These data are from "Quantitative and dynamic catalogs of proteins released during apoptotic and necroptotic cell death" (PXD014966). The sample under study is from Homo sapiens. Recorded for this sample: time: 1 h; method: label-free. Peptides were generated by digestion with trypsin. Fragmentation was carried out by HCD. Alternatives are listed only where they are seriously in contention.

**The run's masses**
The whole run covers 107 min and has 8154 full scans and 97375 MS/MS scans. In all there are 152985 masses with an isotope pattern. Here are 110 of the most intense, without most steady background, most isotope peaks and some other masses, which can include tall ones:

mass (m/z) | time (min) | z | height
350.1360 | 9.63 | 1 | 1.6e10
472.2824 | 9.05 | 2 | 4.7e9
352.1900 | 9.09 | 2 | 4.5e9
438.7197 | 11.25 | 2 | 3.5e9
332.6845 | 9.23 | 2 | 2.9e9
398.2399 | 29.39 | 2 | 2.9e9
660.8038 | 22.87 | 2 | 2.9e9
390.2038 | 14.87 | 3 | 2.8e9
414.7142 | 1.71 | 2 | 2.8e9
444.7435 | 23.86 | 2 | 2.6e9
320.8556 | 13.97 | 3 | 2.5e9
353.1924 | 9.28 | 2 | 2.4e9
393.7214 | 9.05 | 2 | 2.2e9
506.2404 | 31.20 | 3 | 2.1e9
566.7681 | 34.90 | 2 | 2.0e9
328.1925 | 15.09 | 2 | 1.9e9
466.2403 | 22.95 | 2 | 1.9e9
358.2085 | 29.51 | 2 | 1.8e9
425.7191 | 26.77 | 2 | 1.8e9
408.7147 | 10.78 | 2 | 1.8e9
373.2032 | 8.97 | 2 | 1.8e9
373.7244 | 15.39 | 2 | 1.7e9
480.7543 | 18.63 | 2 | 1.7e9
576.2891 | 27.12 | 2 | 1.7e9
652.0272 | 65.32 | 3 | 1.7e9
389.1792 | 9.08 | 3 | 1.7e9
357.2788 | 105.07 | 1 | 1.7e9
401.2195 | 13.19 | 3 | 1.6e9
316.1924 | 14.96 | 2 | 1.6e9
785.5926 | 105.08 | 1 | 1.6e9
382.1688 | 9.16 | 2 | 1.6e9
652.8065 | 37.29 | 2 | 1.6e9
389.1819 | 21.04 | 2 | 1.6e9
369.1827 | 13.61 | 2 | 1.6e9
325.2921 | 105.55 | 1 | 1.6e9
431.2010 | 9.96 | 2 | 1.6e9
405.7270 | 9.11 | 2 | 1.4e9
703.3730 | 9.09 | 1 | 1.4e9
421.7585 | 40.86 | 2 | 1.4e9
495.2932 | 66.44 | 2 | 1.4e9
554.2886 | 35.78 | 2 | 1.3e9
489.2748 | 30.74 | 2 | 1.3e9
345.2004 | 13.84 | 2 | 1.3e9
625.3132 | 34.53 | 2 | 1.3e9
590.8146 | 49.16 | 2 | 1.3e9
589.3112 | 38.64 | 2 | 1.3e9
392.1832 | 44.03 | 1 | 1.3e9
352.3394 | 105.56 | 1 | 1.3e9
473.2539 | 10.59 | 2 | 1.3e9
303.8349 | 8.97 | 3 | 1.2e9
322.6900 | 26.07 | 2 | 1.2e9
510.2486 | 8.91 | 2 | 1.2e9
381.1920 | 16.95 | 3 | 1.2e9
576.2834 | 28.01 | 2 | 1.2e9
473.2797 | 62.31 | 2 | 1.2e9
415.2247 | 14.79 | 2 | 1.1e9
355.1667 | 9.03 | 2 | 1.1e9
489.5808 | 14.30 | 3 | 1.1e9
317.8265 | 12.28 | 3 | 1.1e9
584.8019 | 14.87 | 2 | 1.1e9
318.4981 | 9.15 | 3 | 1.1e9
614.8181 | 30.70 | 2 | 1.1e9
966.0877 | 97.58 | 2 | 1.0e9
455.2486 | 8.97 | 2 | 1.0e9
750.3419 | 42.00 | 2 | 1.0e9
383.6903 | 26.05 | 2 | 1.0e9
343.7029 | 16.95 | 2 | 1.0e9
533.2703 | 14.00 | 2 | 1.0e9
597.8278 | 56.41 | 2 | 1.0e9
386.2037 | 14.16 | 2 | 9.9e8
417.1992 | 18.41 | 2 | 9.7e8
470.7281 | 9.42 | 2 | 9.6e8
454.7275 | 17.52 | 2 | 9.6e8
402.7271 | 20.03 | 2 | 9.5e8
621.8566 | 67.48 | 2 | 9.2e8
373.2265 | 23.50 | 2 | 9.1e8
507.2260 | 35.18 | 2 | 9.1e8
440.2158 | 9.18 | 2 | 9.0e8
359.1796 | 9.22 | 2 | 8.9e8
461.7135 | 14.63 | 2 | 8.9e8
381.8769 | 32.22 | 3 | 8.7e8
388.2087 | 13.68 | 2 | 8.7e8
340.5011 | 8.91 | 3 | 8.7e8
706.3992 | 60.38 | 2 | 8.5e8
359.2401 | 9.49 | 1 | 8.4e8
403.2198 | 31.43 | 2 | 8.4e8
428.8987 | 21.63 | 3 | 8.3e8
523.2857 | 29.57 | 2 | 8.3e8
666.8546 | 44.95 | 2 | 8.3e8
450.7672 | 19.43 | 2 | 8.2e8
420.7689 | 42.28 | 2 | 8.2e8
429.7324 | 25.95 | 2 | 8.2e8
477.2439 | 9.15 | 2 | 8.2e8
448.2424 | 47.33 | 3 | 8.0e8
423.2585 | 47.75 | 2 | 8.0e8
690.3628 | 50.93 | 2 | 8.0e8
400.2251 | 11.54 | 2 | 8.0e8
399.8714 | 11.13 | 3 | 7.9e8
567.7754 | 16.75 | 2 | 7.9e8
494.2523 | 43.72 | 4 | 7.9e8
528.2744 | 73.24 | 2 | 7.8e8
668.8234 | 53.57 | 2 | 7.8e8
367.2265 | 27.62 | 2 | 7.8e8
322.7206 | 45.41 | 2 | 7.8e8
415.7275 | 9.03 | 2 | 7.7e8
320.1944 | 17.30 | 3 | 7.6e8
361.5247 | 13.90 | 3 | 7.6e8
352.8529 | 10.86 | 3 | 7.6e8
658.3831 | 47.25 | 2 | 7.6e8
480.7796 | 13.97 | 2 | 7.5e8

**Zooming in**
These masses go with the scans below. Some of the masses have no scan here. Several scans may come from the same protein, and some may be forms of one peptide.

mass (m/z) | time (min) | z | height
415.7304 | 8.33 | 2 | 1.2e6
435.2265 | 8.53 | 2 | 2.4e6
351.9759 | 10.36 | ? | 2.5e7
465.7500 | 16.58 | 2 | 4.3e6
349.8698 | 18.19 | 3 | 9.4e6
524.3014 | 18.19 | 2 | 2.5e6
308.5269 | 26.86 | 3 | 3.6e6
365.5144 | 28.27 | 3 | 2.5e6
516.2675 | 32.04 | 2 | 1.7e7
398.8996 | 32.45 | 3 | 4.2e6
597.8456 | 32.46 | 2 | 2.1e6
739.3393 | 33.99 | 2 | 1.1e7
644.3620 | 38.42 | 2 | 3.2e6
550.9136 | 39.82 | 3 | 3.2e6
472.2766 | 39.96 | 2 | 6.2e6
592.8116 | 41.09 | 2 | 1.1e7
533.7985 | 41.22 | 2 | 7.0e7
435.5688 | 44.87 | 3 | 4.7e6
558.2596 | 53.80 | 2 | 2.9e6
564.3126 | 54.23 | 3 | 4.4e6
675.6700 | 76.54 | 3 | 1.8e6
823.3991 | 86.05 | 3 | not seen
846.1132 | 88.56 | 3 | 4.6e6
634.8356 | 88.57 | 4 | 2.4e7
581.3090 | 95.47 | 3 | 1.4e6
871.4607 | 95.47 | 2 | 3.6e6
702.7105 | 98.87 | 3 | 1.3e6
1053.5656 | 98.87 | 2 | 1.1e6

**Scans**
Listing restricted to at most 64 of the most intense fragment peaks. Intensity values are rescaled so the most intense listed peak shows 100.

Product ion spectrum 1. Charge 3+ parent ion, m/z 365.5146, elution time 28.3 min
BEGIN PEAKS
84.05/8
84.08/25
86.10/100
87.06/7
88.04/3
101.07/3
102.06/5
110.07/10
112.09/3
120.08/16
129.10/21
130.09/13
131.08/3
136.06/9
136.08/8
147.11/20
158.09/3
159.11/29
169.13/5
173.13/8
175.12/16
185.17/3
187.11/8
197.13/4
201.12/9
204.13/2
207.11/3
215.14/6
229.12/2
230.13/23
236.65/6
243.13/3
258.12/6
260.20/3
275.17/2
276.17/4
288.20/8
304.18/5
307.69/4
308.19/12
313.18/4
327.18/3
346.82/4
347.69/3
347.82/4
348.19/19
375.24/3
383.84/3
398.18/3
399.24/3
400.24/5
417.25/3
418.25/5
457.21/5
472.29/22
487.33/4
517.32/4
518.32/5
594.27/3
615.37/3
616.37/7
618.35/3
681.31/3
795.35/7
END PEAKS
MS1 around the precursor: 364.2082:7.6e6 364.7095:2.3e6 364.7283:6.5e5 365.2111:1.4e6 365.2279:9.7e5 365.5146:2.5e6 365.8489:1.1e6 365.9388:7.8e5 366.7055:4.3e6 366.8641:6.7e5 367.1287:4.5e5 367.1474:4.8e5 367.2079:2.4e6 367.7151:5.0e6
Matches:
1) LSVNSHFM[Dioxidation]K [75%]
2) none of these [25%]
From: Acyl carrier protein, mitochondrial (NDUFAB1, O14561), if the peptide is right
Fragment matches: imm. K-NH3 = 84.08, imm. L/I = 86.10, imm. N = 87.06, imm. H = 110.07, imm. F = 120.08, y(1)-H2O = 129.10, y(1)-NH3 = 130.09, y(1) = 147.11, a(2) = 173.13, b(2) = 201.12, y(6) 2+ = 398.18, y(3) = 457.21, y(4) = 594.27, y(5) = 681.31, y(6) = 795.35

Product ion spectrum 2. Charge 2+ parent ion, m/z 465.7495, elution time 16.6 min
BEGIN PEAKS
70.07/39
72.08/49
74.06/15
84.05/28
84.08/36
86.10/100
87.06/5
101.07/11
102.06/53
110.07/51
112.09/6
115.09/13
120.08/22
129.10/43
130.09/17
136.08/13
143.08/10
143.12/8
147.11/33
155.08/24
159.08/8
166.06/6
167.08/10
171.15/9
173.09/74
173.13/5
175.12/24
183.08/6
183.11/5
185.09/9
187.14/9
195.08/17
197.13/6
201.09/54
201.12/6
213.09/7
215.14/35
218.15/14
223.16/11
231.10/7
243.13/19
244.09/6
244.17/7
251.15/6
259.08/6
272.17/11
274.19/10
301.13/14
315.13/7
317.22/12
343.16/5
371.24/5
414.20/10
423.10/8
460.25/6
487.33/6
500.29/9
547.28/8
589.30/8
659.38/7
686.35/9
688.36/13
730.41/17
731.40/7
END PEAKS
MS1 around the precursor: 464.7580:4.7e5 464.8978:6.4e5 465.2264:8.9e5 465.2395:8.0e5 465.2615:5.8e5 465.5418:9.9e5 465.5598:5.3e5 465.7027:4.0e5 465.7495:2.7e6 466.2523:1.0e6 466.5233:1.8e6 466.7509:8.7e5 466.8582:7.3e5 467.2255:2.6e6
Matches:
1) AEAGDAVVAK [99%]
From: Mitochondrial import inner membrane translocase subunit Tim29 (TIMM29, Q9BSF4)
Fragment matches: imm. V = 72.08, imm. E-H2O = 84.05, imm. K-NH3 = 84.08, imm. E = 102.06, y(1)-H2O = 129.10, y(1)-NH3 = 130.09, y(1) = 147.11, a(2) = 173.09, b(2)-H2O = 183.08, b(2) = 201.09, y(2)-NH3 = 201.12, y(2) = 218.15, internal AGD = 244.09, y(5) 2+ = 244.17, internal AGDA = 315.13, y(3) = 317.22, internal GDAV = 343.16, y(5) = 487.33, y(7) = 659.38, y(8) = 730.41

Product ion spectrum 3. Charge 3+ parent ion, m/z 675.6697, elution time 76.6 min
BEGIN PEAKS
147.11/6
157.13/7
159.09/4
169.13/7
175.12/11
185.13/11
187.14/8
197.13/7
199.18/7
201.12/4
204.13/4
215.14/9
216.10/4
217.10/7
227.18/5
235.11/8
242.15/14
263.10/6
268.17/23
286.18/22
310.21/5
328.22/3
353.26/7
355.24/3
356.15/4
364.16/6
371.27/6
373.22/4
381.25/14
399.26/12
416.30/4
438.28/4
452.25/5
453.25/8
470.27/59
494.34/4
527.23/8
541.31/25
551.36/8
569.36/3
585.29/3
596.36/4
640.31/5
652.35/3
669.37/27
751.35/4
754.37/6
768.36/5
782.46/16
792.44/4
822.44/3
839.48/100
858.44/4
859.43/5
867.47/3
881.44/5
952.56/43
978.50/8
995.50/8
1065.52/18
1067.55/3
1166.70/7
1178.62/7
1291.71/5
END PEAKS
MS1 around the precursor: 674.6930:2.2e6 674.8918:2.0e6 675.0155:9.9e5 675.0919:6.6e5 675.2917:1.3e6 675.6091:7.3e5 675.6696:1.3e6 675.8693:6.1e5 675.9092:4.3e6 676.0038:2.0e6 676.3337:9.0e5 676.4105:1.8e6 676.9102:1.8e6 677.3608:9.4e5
Matches:
1) FDGGEEVLISGEFNDLRK [90%]
From: 2,4-dienoyl-CoA reductase [(3E)-enoyl-CoA-producing], mitochondrial (DECR1, Q16698)
Fragment matches: y(1) = 147.11, a(2) = 235.11, b(2) = 263.10, y(3) = 416.30, y(6) = 792.44, y(8) = 978.50, y(10) = 1178.62, y(11) = 1291.71
Probably co-isolated: LATLLGLQAPPTR [z=2] - y(1) = 175.12, b(2) = 185.13, b(3) = 286.18, y(3) = 373.22, b(4) = 399.26, y(4) = 470.27, y(5) = 541.31, y(6) = 669.37, y(7) = 782.46, y(8) = 839.48, y(9) = 952.56, y(11) = 1166.70

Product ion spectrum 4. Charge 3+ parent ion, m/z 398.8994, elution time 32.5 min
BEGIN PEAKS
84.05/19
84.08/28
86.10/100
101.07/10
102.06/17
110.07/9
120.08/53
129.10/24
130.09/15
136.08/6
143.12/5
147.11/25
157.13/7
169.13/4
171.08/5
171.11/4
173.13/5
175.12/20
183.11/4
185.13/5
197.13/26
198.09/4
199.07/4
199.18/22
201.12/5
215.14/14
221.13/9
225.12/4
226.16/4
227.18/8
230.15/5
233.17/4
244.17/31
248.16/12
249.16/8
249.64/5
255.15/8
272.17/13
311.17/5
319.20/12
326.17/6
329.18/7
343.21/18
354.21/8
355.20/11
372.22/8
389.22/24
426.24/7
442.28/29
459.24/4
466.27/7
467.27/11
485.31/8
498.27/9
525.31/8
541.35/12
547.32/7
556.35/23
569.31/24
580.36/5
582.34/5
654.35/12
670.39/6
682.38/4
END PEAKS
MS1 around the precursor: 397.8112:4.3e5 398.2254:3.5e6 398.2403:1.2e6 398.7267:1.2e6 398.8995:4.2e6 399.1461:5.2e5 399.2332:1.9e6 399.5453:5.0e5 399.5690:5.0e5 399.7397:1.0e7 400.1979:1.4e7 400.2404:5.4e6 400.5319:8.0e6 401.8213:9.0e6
Matches:
1) KAEPVEVVAPR [99%]
From: Poly [ADP-ribose] polymerase 1 (PARP1, P09874)
Fragment matches: imm. E-H2O = 84.05, imm. K-NH3 = 84.08, imm. E = 102.06, y(1) = 175.12, b(2)-NH3 = 183.11, y(2)-NH3 = 255.15, y(2) = 272.17, b(3)-H2O = 311.17, b(3) = 329.18, y(3) = 343.21, b(4) = 426.24, y(4) = 442.28, b(5) = 525.31, y(5) = 541.35, b(6) = 654.35, y(6) = 670.39

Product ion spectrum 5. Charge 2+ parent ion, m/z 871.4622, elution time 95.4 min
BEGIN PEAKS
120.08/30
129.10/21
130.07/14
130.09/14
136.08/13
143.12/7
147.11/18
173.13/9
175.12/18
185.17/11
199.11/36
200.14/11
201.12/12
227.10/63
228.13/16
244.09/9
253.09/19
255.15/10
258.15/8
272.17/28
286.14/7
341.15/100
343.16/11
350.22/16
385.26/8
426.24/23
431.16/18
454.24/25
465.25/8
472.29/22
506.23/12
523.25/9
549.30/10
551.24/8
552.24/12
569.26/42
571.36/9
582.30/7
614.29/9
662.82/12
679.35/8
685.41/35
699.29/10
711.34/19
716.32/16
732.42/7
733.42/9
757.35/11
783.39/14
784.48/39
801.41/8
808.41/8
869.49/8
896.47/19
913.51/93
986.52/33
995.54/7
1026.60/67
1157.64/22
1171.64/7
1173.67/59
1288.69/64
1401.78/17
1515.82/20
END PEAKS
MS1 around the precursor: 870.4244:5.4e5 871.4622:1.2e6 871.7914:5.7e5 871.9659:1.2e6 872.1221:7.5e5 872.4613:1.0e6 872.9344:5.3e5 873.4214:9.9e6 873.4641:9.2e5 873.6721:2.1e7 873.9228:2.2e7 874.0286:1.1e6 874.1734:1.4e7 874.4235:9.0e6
Matches:
1) PENLDFIEVNVSLPR [99%]
From: Leukocyte elastase inhibitor (SERPINB1, P30740)
Fragment matches: imm. F = 120.08, internal SL-CO = 173.13, y(1) = 175.12, a(2) = 199.11, internal NL-CO = 200.14, internal SL = 201.12, b(2) = 227.10, internal NL = 228.13, internal EN = 244.09, y(2)-NH3 = 255.15, y(2) = 272.17, b(3) = 341.15, internal NLD = 343.16, y(3) = 385.26, a(4) = 426.24, b(4) = 454.24, y(4) = 472.29, b(5)-NH3 = 552.24, b(5) = 569.26, y(5) = 571.36, y(6) = 685.41, b(6)-NH3 = 699.29, b(6) = 716.32, y(8) = 913.51, y(9) = 1026.60, y(10) = 1173.67, y(11) = 1288.69, y(12) = 1401.78, y(13) = 1515.82

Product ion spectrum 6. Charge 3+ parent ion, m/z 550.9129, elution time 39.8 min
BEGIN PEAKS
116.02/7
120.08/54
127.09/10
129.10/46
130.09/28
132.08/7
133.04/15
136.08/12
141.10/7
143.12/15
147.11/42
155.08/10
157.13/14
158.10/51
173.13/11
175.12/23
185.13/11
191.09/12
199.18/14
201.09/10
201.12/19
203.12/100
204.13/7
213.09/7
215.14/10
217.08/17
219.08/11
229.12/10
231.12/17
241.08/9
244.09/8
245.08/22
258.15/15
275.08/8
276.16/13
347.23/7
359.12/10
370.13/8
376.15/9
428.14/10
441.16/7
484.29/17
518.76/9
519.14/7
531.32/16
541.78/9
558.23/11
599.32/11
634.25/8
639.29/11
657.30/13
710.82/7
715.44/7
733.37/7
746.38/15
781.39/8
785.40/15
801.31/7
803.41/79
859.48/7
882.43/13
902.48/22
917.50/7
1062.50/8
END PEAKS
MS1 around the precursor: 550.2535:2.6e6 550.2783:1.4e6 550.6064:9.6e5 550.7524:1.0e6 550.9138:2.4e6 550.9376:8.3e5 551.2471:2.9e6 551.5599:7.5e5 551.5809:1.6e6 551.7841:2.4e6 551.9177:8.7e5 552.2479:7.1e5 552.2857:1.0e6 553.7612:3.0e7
Matches:
1) MVDENC[Carbamidomethyl]VGFDHTVK [99%]
From: Multifunctional protein CAD (CAD, P27708)
Fragment matches: imm. F = 120.08, y(1)-H2O = 129.10, y(1)-NH3 = 130.09, imm. C(cam) = 133.04, y(1) = 147.11, internal TV-CO = 173.13, internal TV = 201.12, a(2) = 203.12, internal DE-CO = 217.08, b(2) = 231.12, internal EN = 244.09, internal DE = 245.08, internal NC[Carbamidomethyl] = 275.08, y(3) = 347.23, internal DEN = 359.12, y(4) = 484.29, y(5) = 599.32, y(12) 2+ = 710.82, y(6) = 746.38, y(7)-H2O = 785.40, y(7) = 803.41, y(8) = 902.48, y(9) = 1062.50

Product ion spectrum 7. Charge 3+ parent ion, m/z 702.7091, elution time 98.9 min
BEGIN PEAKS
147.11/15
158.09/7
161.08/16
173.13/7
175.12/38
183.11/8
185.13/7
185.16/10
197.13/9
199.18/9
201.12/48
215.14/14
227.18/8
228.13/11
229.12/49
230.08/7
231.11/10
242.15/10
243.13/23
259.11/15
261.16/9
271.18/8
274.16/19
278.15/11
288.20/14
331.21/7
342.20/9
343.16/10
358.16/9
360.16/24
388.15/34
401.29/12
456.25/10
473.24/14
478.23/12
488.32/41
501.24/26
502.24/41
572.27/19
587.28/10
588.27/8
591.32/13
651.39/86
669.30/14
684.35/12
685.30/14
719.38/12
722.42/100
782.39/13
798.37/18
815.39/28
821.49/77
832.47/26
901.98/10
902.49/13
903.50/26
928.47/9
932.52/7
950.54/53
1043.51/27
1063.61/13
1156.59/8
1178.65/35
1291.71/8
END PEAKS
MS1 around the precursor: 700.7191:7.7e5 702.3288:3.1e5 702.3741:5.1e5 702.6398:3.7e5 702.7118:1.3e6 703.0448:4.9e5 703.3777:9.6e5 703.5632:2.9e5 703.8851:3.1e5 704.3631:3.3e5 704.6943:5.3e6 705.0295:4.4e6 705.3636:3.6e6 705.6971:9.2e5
Matches:
1) VEMLDNLLDIEVAYSLLR [99%]
From: Poly [ADP-ribose] polymerase 1 (PARP1, P09874)
Fragment matches: y(1)-NH3 = 158.09, y(1) = 175.12, internal LL-CO = 199.18, a(2) = 201.12, internal IE-CO = 215.14, internal LL = 227.18, internal NL = 228.13, b(2) = 229.12, internal DN = 230.08, internal IE = 243.13, y(2)-NH3 = 271.18, y(2) = 288.20, internal LLD = 342.20, internal LDN = 343.16, internal DIE = 358.16, b(3) = 360.16, y(3) = 401.29, internal LDNL = 456.25, b(4) = 473.24, y(4) = 488.32, b(5) = 588.27, y(5) = 651.39, b(6)-NH3 = 685.30, y(6) = 722.42, b(7)-NH3 = 798.37, b(7) = 815.39, y(7) = 821.49, b(8) = 928.47, y(8)-H2O = 932.52, y(8) = 950.54, b(9) = 1043.51, y(9) = 1063.61, b(10) = 1156.59, y(10) = 1178.65, y(11) = 1291.71

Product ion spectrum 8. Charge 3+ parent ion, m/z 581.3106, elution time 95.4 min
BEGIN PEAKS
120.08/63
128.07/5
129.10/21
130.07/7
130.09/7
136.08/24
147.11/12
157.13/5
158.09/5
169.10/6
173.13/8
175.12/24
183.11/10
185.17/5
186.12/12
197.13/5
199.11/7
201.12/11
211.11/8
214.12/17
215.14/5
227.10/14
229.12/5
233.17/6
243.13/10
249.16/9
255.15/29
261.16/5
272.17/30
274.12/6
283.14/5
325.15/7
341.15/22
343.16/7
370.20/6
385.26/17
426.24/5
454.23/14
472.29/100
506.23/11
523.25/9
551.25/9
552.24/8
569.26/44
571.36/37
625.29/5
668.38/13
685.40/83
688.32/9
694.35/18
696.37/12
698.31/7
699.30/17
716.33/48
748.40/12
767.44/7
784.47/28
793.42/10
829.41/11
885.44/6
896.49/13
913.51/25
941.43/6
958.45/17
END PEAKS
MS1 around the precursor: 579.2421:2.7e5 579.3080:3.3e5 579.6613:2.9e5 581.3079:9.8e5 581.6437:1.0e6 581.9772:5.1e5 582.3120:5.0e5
Same neutral mass as scan 5, in a different charge state and at about the same time. Recurring here: scan 5's b(6), y(1), y(2), y(3), y(4), y(5), y(6) and y(8).
Matches:
1) PENLDFIEVNVSLPR [99%]
From: Leukocyte elastase inhibitor (SERPINB1, P30740)
Fragment matches: imm. F = 120.08, y(1)-NH3 = 158.09, internal SL-CO = 173.13, y(1) = 175.12, internal SL-H2O = 183.11, internal VN-CO = 186.12, a(2) = 199.11, internal SL = 201.12, internal VN = 214.12, internal IE-CO = 215.14, b(2) = 227.10, internal LD = 229.12, internal FI-CO = 233.17, internal IE = 243.13, y(2)-NH3 = 255.15, internal FI = 261.16, y(2) = 272.17, b(3) = 341.15, internal NLD = 343.16, y(3) = 385.26, a(4) = 426.24, b(4) = 454.23, y(4) = 472.29, b(5)-H2O = 551.25, b(5)-NH3 = 552.24, b(5) = 569.26, y(5) = 571.36, y(6)-NH3 = 668.38, y(6) = 685.40, b(6)-H2O = 698.31, b(6)-NH3 = 699.30, b(6) = 716.33, y(7)-NH3 = 767.44, y(7) = 784.47, b(7) = 829.41, y(8)-NH3 = 896.49, y(8) = 913.51, b(8)-NH3 = 941.43, b(8) = 958.45

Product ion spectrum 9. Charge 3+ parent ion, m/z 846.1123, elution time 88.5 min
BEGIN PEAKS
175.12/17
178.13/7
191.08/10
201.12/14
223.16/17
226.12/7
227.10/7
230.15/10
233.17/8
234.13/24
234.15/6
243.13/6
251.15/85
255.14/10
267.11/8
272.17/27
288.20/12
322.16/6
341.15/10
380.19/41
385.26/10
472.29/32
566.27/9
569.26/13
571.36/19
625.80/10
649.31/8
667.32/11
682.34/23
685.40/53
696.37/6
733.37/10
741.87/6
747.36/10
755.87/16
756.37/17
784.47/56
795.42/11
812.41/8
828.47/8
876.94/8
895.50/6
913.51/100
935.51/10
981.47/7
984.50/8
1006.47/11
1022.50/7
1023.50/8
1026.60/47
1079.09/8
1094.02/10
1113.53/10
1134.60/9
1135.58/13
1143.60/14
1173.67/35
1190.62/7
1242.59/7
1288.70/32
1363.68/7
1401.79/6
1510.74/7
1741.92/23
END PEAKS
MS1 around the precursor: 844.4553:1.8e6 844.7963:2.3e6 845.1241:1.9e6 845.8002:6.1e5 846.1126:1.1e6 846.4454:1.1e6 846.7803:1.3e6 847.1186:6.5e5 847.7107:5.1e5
Compared with scan 8, the neutral mass is about 794.41 Da heavier. The peaks in common include that scan's y(1), y(2), y(3), y(4), y(5), y(6), y(7) and y(8). Shifted by that mass: scan 8's b(5) to 1363.68 (b(11) here), b(6) to 1510.74 (b(12) here).
Matches:
1) LHEWTKPENLDFIEVNVSLPR [99%]
From: Leukocyte elastase inhibitor (SERPINB1, P30740)
Fragment matches: y(1) = 175.12, internal SL = 201.12, a(2) = 223.16, internal PE = 227.10, internal TK = 230.15, internal IE = 243.13, b(2) = 251.15, y(2)-NH3 = 255.14, internal HE = 267.11, y(2) = 272.17, internal PEN = 341.15, b(3) = 380.19, y(3) = 385.26, y(4) = 472.29, b(4) = 566.27, internal PENLD = 569.26, y(5) = 571.36, b(5)-H2O = 649.31, b(5) = 667.32, b(11) 2+ = 682.34, y(6) = 685.40, b(12)-NH3 2+ = 747.36, b(12) 2+ = 755.87, b(12) 2+ 13C = 756.37, y(7) = 784.47, b(6) = 795.42, b(13) 2+ = 812.41, b(14) 2+ = 876.94, y(8)-H2O = 895.50, y(8) = 913.51, y(16) 2+ = 935.51, y(9) = 1026.60, y(19) 2+ = 1143.60, y(10) = 1173.67, y(11) = 1288.70, b(11) = 1363.68, b(12) = 1510.74, y(15) = 1741.92

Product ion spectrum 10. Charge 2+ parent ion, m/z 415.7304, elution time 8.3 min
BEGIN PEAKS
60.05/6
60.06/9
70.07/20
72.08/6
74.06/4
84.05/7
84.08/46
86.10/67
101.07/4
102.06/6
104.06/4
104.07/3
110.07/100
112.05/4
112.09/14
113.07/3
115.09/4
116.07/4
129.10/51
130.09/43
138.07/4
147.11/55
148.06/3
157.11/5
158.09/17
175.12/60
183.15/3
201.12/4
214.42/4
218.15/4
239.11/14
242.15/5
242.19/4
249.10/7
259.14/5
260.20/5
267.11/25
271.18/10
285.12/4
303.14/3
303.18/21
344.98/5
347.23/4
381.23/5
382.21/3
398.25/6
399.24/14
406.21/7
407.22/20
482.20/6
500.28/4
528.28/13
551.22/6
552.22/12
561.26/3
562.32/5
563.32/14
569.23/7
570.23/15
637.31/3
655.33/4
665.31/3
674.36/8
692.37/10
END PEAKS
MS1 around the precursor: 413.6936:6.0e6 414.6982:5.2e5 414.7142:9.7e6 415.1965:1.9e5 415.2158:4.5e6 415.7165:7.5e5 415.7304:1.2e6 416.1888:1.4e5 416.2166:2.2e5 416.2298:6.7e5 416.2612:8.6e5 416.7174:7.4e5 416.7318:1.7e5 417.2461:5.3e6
Matches:
1) RIEQ[Deamidated]AGR [45%]
2) RLEQ[Deamidated]AGR [45%]
These differ only by I and L, which have the same mass.
From: WD repeat-containing protein 7 (WDR7, Q9Y4E6) (or a close relative)
Fragment matches (best match): imm. E-H2O = 84.05, imm. L/I = 86.10, imm. E = 102.06, imm. R-NH3 = 112.09, y(1)-H2O = 157.11, y(1)-NH3 = 158.09, y(1) = 175.12, y(3) = 303.18, b(3)-H2O = 381.23, b(3)-NH3 = 382.21, b(3) = 399.24, precursor-NH3 2+ = 407.22, a(4) = 500.28, b(4) = 528.28, y(5) = 561.26, y(6) = 674.36

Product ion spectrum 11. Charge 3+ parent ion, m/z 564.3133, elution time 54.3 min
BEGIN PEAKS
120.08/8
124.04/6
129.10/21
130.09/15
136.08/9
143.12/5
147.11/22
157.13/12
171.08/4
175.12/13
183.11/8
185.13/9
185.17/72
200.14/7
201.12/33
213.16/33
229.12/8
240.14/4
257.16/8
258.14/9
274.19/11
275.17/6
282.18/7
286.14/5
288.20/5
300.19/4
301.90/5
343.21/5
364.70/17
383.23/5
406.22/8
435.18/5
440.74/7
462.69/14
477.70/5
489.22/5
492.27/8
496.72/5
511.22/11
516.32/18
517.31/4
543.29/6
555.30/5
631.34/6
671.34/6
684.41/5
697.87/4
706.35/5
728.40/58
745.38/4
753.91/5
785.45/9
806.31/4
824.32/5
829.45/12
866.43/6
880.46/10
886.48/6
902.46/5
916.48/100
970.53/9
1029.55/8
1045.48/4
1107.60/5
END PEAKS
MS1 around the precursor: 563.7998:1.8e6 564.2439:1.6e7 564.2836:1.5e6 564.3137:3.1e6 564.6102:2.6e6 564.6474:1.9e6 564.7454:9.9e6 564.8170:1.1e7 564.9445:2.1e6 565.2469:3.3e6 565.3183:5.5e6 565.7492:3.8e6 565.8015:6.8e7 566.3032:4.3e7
Matches:
1) LALSQAHSLVQAEAPR [90%]
From: Mitochondrial import inner membrane translocase subunit Tim29 (TIMM29, Q9BSF4)
Fragment matches: a(2) = 157.13, y(1) = 175.12, b(2) = 185.13, y(3) = 343.21, y(5) = 543.29, y(6) = 671.34, y(14)-NH3 2+ = 745.38, y(14) 2+ = 753.91, y(9) = 970.53, y(10) = 1107.60
Probably co-isolated: VLSTPDLEVR [z=2] - b(2) = 213.16, y(2) = 274.19, b(3) = 300.19, y(4) = 516.32, y(5) = 631.34, y(6) = 728.40, y(7) = 829.45, y(8) = 916.48

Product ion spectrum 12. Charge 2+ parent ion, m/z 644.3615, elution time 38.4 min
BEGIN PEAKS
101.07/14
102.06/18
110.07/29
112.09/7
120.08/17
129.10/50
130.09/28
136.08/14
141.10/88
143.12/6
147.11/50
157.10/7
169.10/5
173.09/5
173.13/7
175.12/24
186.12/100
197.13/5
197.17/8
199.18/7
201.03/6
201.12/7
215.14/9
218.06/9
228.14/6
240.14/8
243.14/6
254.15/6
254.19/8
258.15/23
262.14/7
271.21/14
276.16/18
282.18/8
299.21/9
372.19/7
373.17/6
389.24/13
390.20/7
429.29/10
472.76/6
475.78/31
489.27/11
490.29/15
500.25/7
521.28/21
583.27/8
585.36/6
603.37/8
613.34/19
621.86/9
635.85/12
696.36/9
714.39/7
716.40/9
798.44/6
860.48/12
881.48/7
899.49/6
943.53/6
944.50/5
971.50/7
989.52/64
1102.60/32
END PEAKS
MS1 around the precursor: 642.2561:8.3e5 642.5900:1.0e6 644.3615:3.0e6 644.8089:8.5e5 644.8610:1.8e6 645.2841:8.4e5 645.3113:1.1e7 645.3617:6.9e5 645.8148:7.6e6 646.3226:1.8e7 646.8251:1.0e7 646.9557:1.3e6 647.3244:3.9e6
Matches:
1) [Carbamidomethyl]-KIEEQLTLEK [90%]
From: Leukocyte elastase inhibitor (SERPINB1, P30740)
Fragment matches: imm. Q = 101.07, imm. E = 102.06, y(1)-H2O = 129.10, y(1)-NH3 = 130.09, y(1) = 147.11, b(1) = 186.12, internal LT-H2O = 197.13, internal LT = 215.14, internal IE = 243.14, y(2)-H2O = 258.15, a(2) = 271.21, y(2) = 276.16, b(2)-NH3 = 282.18, b(2) = 299.21, y(3) = 389.24, y(4) = 490.29, y(5)-H2O = 585.36, y(5) = 603.37, precursor-NH3 2+ = 635.85, b(6) = 798.44, y(7) = 860.48, b(7)-H2O = 881.48, b(7) = 899.49, y(8)-H2O = 971.50, y(8) = 989.52, y(9) = 1102.60

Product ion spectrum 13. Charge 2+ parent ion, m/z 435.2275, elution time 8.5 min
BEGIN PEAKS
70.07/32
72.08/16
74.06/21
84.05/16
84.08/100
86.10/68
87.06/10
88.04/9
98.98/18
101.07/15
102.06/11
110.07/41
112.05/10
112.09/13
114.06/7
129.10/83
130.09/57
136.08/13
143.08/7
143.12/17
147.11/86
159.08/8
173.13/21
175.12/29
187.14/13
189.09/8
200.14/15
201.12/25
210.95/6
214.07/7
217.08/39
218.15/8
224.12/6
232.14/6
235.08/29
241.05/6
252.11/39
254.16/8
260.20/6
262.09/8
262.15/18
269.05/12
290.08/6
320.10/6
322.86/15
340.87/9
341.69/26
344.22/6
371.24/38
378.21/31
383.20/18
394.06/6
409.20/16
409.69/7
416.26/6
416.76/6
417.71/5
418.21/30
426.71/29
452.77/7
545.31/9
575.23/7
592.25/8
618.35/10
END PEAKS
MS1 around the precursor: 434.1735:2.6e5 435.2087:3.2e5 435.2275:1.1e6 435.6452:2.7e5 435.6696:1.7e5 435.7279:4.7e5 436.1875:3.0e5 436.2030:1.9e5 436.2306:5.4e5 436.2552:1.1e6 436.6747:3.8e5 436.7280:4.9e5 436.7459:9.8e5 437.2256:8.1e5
Matches:
1) NHQETLK [95%]
From: Kinesin-like protein KIF22 (KIF22, Q14807)
Fragment matches: imm. T = 74.06, imm. E-H2O = 84.05, imm. K-NH3 = 84.08, imm. L/I = 86.10, a(1) = 87.06, imm. Q = 101.07, imm. E = 102.06, imm. H = 110.07, y(1)-H2O = 129.10, y(1)-NH3 = 130.09, y(1) = 147.11, a(2) = 224.12, b(2)-NH3 = 235.08, b(2) = 252.11, y(2) = 260.20, y(3)-NH3 = 344.22, y(6) 2+ = 378.21, precursor-NH3 2+ = 426.71, b(5)-H2O = 592.25, y(5) = 618.35

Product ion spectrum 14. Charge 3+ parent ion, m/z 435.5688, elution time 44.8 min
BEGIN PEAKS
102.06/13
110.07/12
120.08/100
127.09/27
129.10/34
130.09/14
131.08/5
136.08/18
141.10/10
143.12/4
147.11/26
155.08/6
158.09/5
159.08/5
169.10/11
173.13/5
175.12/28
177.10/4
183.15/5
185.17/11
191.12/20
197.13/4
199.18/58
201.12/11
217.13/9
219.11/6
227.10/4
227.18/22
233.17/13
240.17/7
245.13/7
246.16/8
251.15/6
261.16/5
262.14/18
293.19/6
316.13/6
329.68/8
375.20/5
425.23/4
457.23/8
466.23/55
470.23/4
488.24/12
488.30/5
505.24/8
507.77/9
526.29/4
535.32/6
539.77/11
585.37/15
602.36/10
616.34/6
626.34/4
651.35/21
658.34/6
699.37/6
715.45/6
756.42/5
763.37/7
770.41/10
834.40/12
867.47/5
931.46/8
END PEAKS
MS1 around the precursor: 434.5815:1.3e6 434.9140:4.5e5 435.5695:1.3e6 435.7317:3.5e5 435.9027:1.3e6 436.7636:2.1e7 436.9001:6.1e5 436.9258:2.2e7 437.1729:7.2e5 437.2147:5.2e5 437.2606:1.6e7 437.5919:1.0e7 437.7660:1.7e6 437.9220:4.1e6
Matches:
1) LLFPAM[Oxidation]KPEDK [99%]
From: Lysine--tRNA ligase (KARS1, Q15046)
Fragment matches: imm. E = 102.06, imm. F = 120.08, y(1)-H2O = 129.10, y(1)-NH3 = 130.09, internal PA-CO = 141.10, y(1) = 147.11, internal PA = 169.10, a(2) = 199.18, internal FP-CO = 217.13, internal PE = 227.10, b(2) = 227.18, internal LF-CO = 233.17, internal FP = 245.13, internal LF = 261.16, y(2) = 262.14, internal PAM[Oxidation] = 316.13, y(8)-H2O 2+ = 457.23, y(8) 2+ = 466.23, y(4)-H2O = 470.23, y(4) = 488.24, y(9)-CH4SO 2+ = 507.77, y(9) 2+ = 539.77, y(6)-CH4SO = 699.37, y(6) = 763.37, y(7)-CH4SO = 770.41, y(7) = 834.40, y(8) = 931.46

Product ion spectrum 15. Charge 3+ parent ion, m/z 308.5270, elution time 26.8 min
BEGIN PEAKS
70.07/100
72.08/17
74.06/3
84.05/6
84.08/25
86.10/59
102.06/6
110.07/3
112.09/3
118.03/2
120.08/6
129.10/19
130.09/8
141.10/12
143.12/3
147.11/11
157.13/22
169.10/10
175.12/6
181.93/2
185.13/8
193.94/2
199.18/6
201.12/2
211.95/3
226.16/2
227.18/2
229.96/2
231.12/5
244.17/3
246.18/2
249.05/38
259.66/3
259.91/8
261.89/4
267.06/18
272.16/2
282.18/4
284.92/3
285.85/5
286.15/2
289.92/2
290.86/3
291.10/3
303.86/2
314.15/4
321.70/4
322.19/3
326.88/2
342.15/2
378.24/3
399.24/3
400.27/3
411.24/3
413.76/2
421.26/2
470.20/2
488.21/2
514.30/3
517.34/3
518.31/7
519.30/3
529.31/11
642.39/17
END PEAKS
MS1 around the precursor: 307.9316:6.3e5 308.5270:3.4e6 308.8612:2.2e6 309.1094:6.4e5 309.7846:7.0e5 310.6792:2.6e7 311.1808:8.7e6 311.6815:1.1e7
Matches:
1) PALLERPK [99%]
From: G protein pathway suppressor 2 (GPS2, Q13227)
Fragment matches: imm. P = 70.07, y(1) 2+ = 74.06, imm. E-H2O = 84.05, imm. K-NH3 = 84.08, imm. L/I = 86.10, imm. E = 102.06, imm. R-NH3 = 112.09, y(1)-H2O = 129.10, y(1)-NH3 = 130.09, a(2) = 141.10, y(1) = 147.11, internal AL-CO = 157.13, b(2) = 169.10, internal AL = 185.13, internal LL-CO = 199.18, y(2)-H2O = 226.16, internal LL = 227.18, y(2) = 244.17, b(3) = 282.18, internal ER = 286.15, y(5) 2+ = 321.70, y(6) 2+ = 378.24, internal LER = 399.24, y(3) = 400.27, y(7) 2+ = 413.76, y(4) = 529.31, y(5) = 642.39

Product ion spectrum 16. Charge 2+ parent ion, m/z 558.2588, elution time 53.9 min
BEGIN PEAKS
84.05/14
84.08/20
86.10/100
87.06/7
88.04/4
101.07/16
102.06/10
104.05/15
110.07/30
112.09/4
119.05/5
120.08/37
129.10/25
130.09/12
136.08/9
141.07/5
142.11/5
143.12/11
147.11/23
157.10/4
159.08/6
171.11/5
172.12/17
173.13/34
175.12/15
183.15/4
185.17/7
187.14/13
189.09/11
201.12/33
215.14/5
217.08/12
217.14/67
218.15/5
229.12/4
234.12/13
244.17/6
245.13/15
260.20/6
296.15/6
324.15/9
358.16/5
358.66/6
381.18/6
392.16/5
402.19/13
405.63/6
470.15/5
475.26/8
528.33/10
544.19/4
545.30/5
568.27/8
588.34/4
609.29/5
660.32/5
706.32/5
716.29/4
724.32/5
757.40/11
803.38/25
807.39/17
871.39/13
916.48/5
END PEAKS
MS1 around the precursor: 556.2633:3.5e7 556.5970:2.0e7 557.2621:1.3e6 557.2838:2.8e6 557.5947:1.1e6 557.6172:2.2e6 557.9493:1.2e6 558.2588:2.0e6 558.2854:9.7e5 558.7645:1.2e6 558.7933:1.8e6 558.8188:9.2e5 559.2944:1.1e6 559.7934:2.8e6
Matches:
1) MIFDVESM[Oxidation]K [99%]
From: Poly [ADP-ribose] polymerase 1 (PARP1, P09874)
Fragment matches: imm. E-H2O = 84.05, imm. K-NH3 = 84.08, imm. L/I = 86.10, imm. D = 88.04, imm. E = 102.06, imm. M = 104.05, imm. F = 120.08, y(1)-H2O = 129.10, y(1)-NH3 = 130.09, y(1) = 147.11, a(2) = 217.14, b(2) = 245.13, y(3) = 381.18, internal IFDV = 475.26, y(5)-CH4SO = 545.30, y(5) = 609.29, y(6)-CH4SO = 660.32, y(6) = 724.32, y(7)-CH4SO = 807.39, y(7) = 871.39

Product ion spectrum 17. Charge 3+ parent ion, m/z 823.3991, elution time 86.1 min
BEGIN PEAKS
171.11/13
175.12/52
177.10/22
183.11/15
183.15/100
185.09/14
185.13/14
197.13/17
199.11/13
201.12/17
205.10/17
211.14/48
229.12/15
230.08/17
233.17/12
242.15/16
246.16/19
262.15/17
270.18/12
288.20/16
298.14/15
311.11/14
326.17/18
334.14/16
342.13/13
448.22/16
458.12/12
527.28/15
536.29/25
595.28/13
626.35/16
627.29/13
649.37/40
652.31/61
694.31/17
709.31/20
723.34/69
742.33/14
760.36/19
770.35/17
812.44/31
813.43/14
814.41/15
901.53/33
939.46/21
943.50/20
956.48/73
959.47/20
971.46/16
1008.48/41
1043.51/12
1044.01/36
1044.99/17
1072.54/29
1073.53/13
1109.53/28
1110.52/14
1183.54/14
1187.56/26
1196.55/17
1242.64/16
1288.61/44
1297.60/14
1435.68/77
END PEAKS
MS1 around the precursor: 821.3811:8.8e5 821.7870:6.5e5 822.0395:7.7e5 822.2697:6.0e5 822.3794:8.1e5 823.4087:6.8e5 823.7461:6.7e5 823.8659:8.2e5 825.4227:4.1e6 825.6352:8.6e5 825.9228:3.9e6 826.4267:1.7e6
Matches:
1) LAGADVVLGVEM[Oxidation]TSTGEVAGFGESR [90%]
From: Multifunctional protein CAD (CAD, P27708)
Fragment matches: y(1) = 175.12, b(2) = 185.13, b(3) = 242.15, y(2) = 262.15, internal VLG = 270.18, y(5) 2+ = 298.14, internal FGE = 334.14, y(4) = 448.22, b(6) = 527.28, y(5) = 595.28, b(7) = 626.35, y(6) = 652.31, y(7) = 723.34, y(19)-CH4SO 2+ = 939.46, y(19) 2+ = 971.46, y(10) = 1008.48, y(11) = 1109.53, y(12) = 1196.55, y(13) = 1297.60

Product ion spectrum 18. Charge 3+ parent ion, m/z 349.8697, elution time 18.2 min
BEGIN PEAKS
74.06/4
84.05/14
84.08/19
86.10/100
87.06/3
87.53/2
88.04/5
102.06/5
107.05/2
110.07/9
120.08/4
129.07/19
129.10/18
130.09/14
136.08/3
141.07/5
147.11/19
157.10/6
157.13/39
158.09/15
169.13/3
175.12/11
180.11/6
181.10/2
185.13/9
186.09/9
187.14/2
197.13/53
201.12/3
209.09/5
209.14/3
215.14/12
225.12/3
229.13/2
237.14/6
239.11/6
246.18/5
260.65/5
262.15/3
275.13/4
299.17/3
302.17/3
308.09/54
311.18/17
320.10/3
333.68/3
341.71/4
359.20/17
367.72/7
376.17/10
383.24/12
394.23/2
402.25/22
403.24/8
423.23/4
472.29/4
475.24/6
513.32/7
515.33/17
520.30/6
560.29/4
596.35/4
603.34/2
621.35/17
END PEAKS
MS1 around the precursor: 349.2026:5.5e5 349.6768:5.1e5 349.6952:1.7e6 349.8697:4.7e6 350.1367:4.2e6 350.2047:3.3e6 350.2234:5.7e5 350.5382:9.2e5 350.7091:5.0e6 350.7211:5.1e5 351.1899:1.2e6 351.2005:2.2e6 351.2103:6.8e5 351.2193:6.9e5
Matches:
1) EIAITHHVK [99%]
From: Ribosomal protein S6 kinase alpha-3 (RPS6KA3, P51812)
Fragment matches: y(1) 2+ = 74.06, imm. E-H2O = 84.05, imm. K-NH3 = 84.08, imm. L/I = 86.10, a(1) = 102.06, imm. H = 110.07, y(1)-H2O = 129.10, y(1)-NH3 = 130.09, y(1) = 147.11, a(2) = 215.14, b(2)-H2O = 225.12, y(2) = 246.18, y(4) 2+ = 260.65, y(5)-H2O 2+ = 302.17, y(5) 2+ = 311.18, y(6)-NH3 2+ = 359.20, y(6) 2+ = 367.72, internal THH = 376.17, y(3) = 383.24, y(7)-H2O 2+ = 394.23, y(7) 2+ = 403.24, internal THHV = 475.24, y(4) = 520.30, y(5)-H2O = 603.34, y(5) = 621.35

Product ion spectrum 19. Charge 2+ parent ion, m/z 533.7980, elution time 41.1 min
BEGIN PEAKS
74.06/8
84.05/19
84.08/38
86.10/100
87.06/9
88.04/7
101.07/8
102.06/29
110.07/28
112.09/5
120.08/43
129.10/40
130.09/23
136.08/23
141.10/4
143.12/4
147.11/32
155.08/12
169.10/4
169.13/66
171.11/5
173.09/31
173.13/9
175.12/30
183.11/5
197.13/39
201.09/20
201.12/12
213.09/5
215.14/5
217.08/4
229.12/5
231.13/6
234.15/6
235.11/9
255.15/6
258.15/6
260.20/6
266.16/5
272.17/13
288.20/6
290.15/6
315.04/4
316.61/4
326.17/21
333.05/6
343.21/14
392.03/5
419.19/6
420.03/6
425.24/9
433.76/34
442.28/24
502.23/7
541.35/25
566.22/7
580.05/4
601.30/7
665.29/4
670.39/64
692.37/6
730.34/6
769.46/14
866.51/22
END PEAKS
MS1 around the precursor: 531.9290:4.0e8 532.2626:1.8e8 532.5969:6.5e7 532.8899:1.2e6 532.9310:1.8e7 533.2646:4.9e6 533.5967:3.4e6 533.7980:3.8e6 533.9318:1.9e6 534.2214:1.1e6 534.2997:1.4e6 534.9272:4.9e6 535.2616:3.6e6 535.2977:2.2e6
Against scan 4, this peptide measures about 128.09 Da lighter. Shared peaks include scan 4's y(1), y(2), y(3), y(4), y(5) and y(6). Shifted by that mass: scan 4's b(3) to 201.09 (b(2) here).
Matches:
1) AEPVEVVAPR [99%]
From: Poly [ADP-ribose] polymerase 1 (PARP1, P09874)
Fragment matches: imm. E-H2O = 84.05, imm. E = 102.06, imm. R-NH3 = 112.09, a(2) = 173.09, y(1) = 175.12, b(2) = 201.09, y(2)-NH3 = 255.15, y(2) = 272.17, internal EPV = 326.17, y(3) = 343.21, internal PVEV = 425.24, y(8) 2+ = 433.76, y(4) = 442.28, y(5) = 541.35, y(6) = 670.39, y(7) = 769.46, y(8) = 866.51

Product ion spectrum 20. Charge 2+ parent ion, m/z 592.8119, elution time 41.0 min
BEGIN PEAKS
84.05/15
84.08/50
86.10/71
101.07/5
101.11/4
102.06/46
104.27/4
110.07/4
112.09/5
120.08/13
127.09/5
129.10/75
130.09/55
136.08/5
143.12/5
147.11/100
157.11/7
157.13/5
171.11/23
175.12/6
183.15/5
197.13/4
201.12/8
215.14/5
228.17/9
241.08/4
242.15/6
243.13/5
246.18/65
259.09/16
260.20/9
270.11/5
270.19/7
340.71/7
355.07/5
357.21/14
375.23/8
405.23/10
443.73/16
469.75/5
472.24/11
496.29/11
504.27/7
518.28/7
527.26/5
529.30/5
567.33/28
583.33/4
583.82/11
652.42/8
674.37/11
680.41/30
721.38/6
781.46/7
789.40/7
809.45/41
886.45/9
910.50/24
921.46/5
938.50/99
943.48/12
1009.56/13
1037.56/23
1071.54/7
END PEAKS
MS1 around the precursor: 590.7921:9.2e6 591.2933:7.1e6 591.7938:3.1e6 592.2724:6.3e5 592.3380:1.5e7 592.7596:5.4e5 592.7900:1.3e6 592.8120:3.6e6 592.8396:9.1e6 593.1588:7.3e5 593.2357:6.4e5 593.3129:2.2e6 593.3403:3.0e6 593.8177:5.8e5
Matches:
1) LGAGPDGVEEIK [99%]
From: Ribosomal protein S6 kinase alpha-3 (RPS6KA3, P51812)
Fragment matches: imm. E-H2O = 84.05, imm. K-NH3 = 84.08, imm. L/I = 86.10, imm. K = 101.11, imm. E = 102.06, y(1)-H2O = 129.10, y(1)-NH3 = 130.09, a(2) = 143.12, y(1) = 147.11, b(2) = 171.11, b(3) = 242.15, y(2) = 260.20, internal GPD = 270.11, y(8) 2+ = 443.73, y(9) 2+ = 472.24, y(4) = 518.28, y(11)-H2O 2+ = 527.26, y(6) = 674.37, y(7) = 789.40, y(8) = 886.45, y(9) = 943.48, y(11) = 1071.54
Probably co-isolated: RLPEAIEEVK [z=2] - y(2) = 246.18, b(2) = 270.19, y(3) = 375.23, b(4) = 496.29, y(4) = 504.27, b(5) = 567.33, b(6) = 680.41, b(7) = 809.45, b(8) = 938.50, b(9) = 1037.56

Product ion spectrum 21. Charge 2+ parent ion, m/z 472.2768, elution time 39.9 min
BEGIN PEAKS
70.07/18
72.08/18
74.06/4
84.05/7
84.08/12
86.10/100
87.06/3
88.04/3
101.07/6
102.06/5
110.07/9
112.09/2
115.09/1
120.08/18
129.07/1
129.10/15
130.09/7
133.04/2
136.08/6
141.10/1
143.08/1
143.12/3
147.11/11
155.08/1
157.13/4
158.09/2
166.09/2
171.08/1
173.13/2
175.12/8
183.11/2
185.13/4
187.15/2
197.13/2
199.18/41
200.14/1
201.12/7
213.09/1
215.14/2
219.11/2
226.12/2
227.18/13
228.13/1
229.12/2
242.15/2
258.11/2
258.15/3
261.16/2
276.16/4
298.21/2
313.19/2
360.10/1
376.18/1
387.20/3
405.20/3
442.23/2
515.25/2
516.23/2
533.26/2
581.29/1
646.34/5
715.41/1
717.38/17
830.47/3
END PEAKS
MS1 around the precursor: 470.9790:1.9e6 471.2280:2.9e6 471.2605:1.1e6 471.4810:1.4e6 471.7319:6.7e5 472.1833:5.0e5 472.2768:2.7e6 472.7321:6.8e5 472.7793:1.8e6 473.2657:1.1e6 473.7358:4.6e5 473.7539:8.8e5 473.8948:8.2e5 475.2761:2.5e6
Matches:
1) LLALQEEK [99%]
From: G protein pathway suppressor 2 (GPS2, Q13227)
Fragment matches: imm. E-H2O = 84.05, imm. K-NH3 = 84.08, imm. L/I = 86.10, imm. Q = 101.07, imm. E = 102.06, y(1)-H2O = 129.10, y(1)-NH3 = 130.09, y(1) = 147.11, internal LA-CO = 157.13, internal LA = 185.13, a(2) = 199.18, b(2) = 227.18, internal LQ = 242.15, internal QE = 258.11, y(2)-H2O = 258.15, y(2) = 276.16, b(3) = 298.21, internal ALQ = 313.19, y(3) = 405.20, internal ALQE = 442.23, y(4)-H2O = 515.25, y(4)-NH3 = 516.23, y(4) = 533.26, y(5) = 646.34, y(6) = 717.38, y(7) = 830.47

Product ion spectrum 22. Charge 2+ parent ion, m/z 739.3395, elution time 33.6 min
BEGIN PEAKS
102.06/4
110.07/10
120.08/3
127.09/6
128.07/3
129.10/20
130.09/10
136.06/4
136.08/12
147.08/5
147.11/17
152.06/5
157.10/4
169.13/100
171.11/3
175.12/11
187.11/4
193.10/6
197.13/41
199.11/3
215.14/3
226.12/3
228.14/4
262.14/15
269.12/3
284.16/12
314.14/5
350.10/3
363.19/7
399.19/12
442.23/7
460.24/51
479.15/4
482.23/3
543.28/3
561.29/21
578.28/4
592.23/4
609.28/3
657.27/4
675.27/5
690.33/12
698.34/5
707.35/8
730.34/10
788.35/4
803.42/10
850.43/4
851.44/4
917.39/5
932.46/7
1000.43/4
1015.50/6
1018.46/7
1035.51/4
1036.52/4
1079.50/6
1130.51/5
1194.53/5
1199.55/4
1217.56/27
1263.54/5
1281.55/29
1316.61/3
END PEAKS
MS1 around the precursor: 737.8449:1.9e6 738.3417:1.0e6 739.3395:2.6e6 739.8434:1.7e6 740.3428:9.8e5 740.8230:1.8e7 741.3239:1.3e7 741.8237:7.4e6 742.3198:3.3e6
Matches:
1) PVSDM[Oxidation]ELETPTDK [99%]
From: Multifunctional protein CAD (CAD, P27708)
Fragment matches: imm. E = 102.06, y(1)-H2O = 129.10, y(1)-NH3 = 130.09, y(1) = 147.11, a(2) = 169.13, internal TP-CO = 171.11, internal VS = 187.11, b(2) = 197.13, internal TP = 199.11, y(2) = 262.14, b(3) = 284.16, internal PTD = 314.14, internal SDM[Oxidation] = 350.10, y(3) = 363.19, b(4) = 399.19, y(4)-H2O = 442.23, y(4) = 460.24, internal SDM[Oxidation]E = 479.15, b(5)-CH4SO = 482.23, y(5)-H2O = 543.28, y(5) = 561.29, b(6) = 675.27, y(6) = 690.33, precursor-CH4SO 2+ = 707.35, precursor-H2O 2+ = 730.34, b(7) = 788.35, y(7) = 803.42, b(8) = 917.39, y(8) = 932.46, b(9)-H2O = 1000.43, y(9)-CH4SO = 1015.50, y(9) = 1079.50, y(10) = 1194.53, y(11)-CH4SO = 1217.56, y(11)-H2O = 1263.54, y(11) = 1281.55

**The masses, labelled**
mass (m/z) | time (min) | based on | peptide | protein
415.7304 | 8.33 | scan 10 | RIEQ[Deamidated]AGR (I or L uncertain) | WDR7 (or a close relative)
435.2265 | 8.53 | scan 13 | NHQETLK | KIF22
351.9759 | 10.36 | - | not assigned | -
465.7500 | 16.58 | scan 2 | AEAGDAVVAK | TIMM29
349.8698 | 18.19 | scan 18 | EIAITHHVK | RPS6KA3
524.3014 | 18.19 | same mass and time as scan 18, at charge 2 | EIAITHHVK | RPS6KA3
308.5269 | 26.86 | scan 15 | PALLERPK | GPS2
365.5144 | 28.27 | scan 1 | LSVNSHFM[Dioxidation]K (uncertain) | NDUFAB1, if the peptide is right
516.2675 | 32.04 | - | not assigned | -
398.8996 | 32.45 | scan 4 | KAEPVEVVAPR | PARP1
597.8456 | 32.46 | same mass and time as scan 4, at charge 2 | KAEPVEVVAPR | PARP1
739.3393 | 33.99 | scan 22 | PVSDM[Oxidation]ELETPTDK | CAD
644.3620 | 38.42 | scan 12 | [Carbamidomethyl]-KIEEQLTLEK | SERPINB1
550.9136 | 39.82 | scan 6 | MVDENC[Carbamidomethyl]VGFDHTVK | CAD
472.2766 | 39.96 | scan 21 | LLALQEEK | GPS2
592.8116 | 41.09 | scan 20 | LGAGPDGVEEIK | RPS6KA3
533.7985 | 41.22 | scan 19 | AEPVEVVAPR | PARP1
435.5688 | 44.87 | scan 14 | LLFPAM[Oxidation]KPEDK | KARS1
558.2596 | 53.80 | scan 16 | MIFDVESM[Oxidation]K | PARP1
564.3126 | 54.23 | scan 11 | LALSQAHSLVQAEAPR | TIMM29
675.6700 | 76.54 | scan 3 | FDGGEEVLISGEFNDLRK | DECR1
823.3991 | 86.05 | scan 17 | LAGADVVLGVEM[Oxidation]TSTGEVAGFGESR | CAD
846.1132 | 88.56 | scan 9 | LHEWTKPENLDFIEVNVSLPR | SERPINB1
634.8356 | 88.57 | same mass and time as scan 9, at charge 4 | LHEWTKPENLDFIEVNVSLPR | SERPINB1
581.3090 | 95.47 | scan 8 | PENLDFIEVNVSLPR | SERPINB1
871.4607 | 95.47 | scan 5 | PENLDFIEVNVSLPR | SERPINB1
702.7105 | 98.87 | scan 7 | VEMLDNLLDIEVAYSLLR | PARP1
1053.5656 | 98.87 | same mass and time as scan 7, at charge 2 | VEMLDNLLDIEVAYSLLR | PARP1

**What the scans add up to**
- Scans 2 and 11: 2 peptides of Mitochondrial import inner membrane translocase subunit Tim29 (TIMM29, Q9BSF4). These scans cover residues 15-24 and 245-260 of its 260 residues.
- Scans 4, 7, 16 and 19: 4 peptides of Poly [ADP-ribose] polymerase 1 (PARP1, P09874). These scans cover residues 486-496, 675-683 and 762-779 of its 1014 residues.
- Scans 5, 8, 9 and 12: 3 peptides of Leukocyte elastase inhibitor (SERPINB1, P30740). These scans cover residues 245-275 of its 379 residues.
- Scans 6, 17 and 22: 3 peptides of Multifunctional protein CAD (CAD, P27708). These scans cover residues 782-808 and 1271-1295 of its 2225 residues.
- Scans 15 and 21: 2 peptides of G protein pathway suppressor 2 (GPS2, Q13227). These scans cover residues 2-9 and 76-83 of its 327 residues.
- Scans 18 and 20: 2 peptides of Ribosomal protein S6 kinase alpha-3 (RPS6KA3, P51812). These scans cover residues 49-57 and 311-322 of its 740 residues.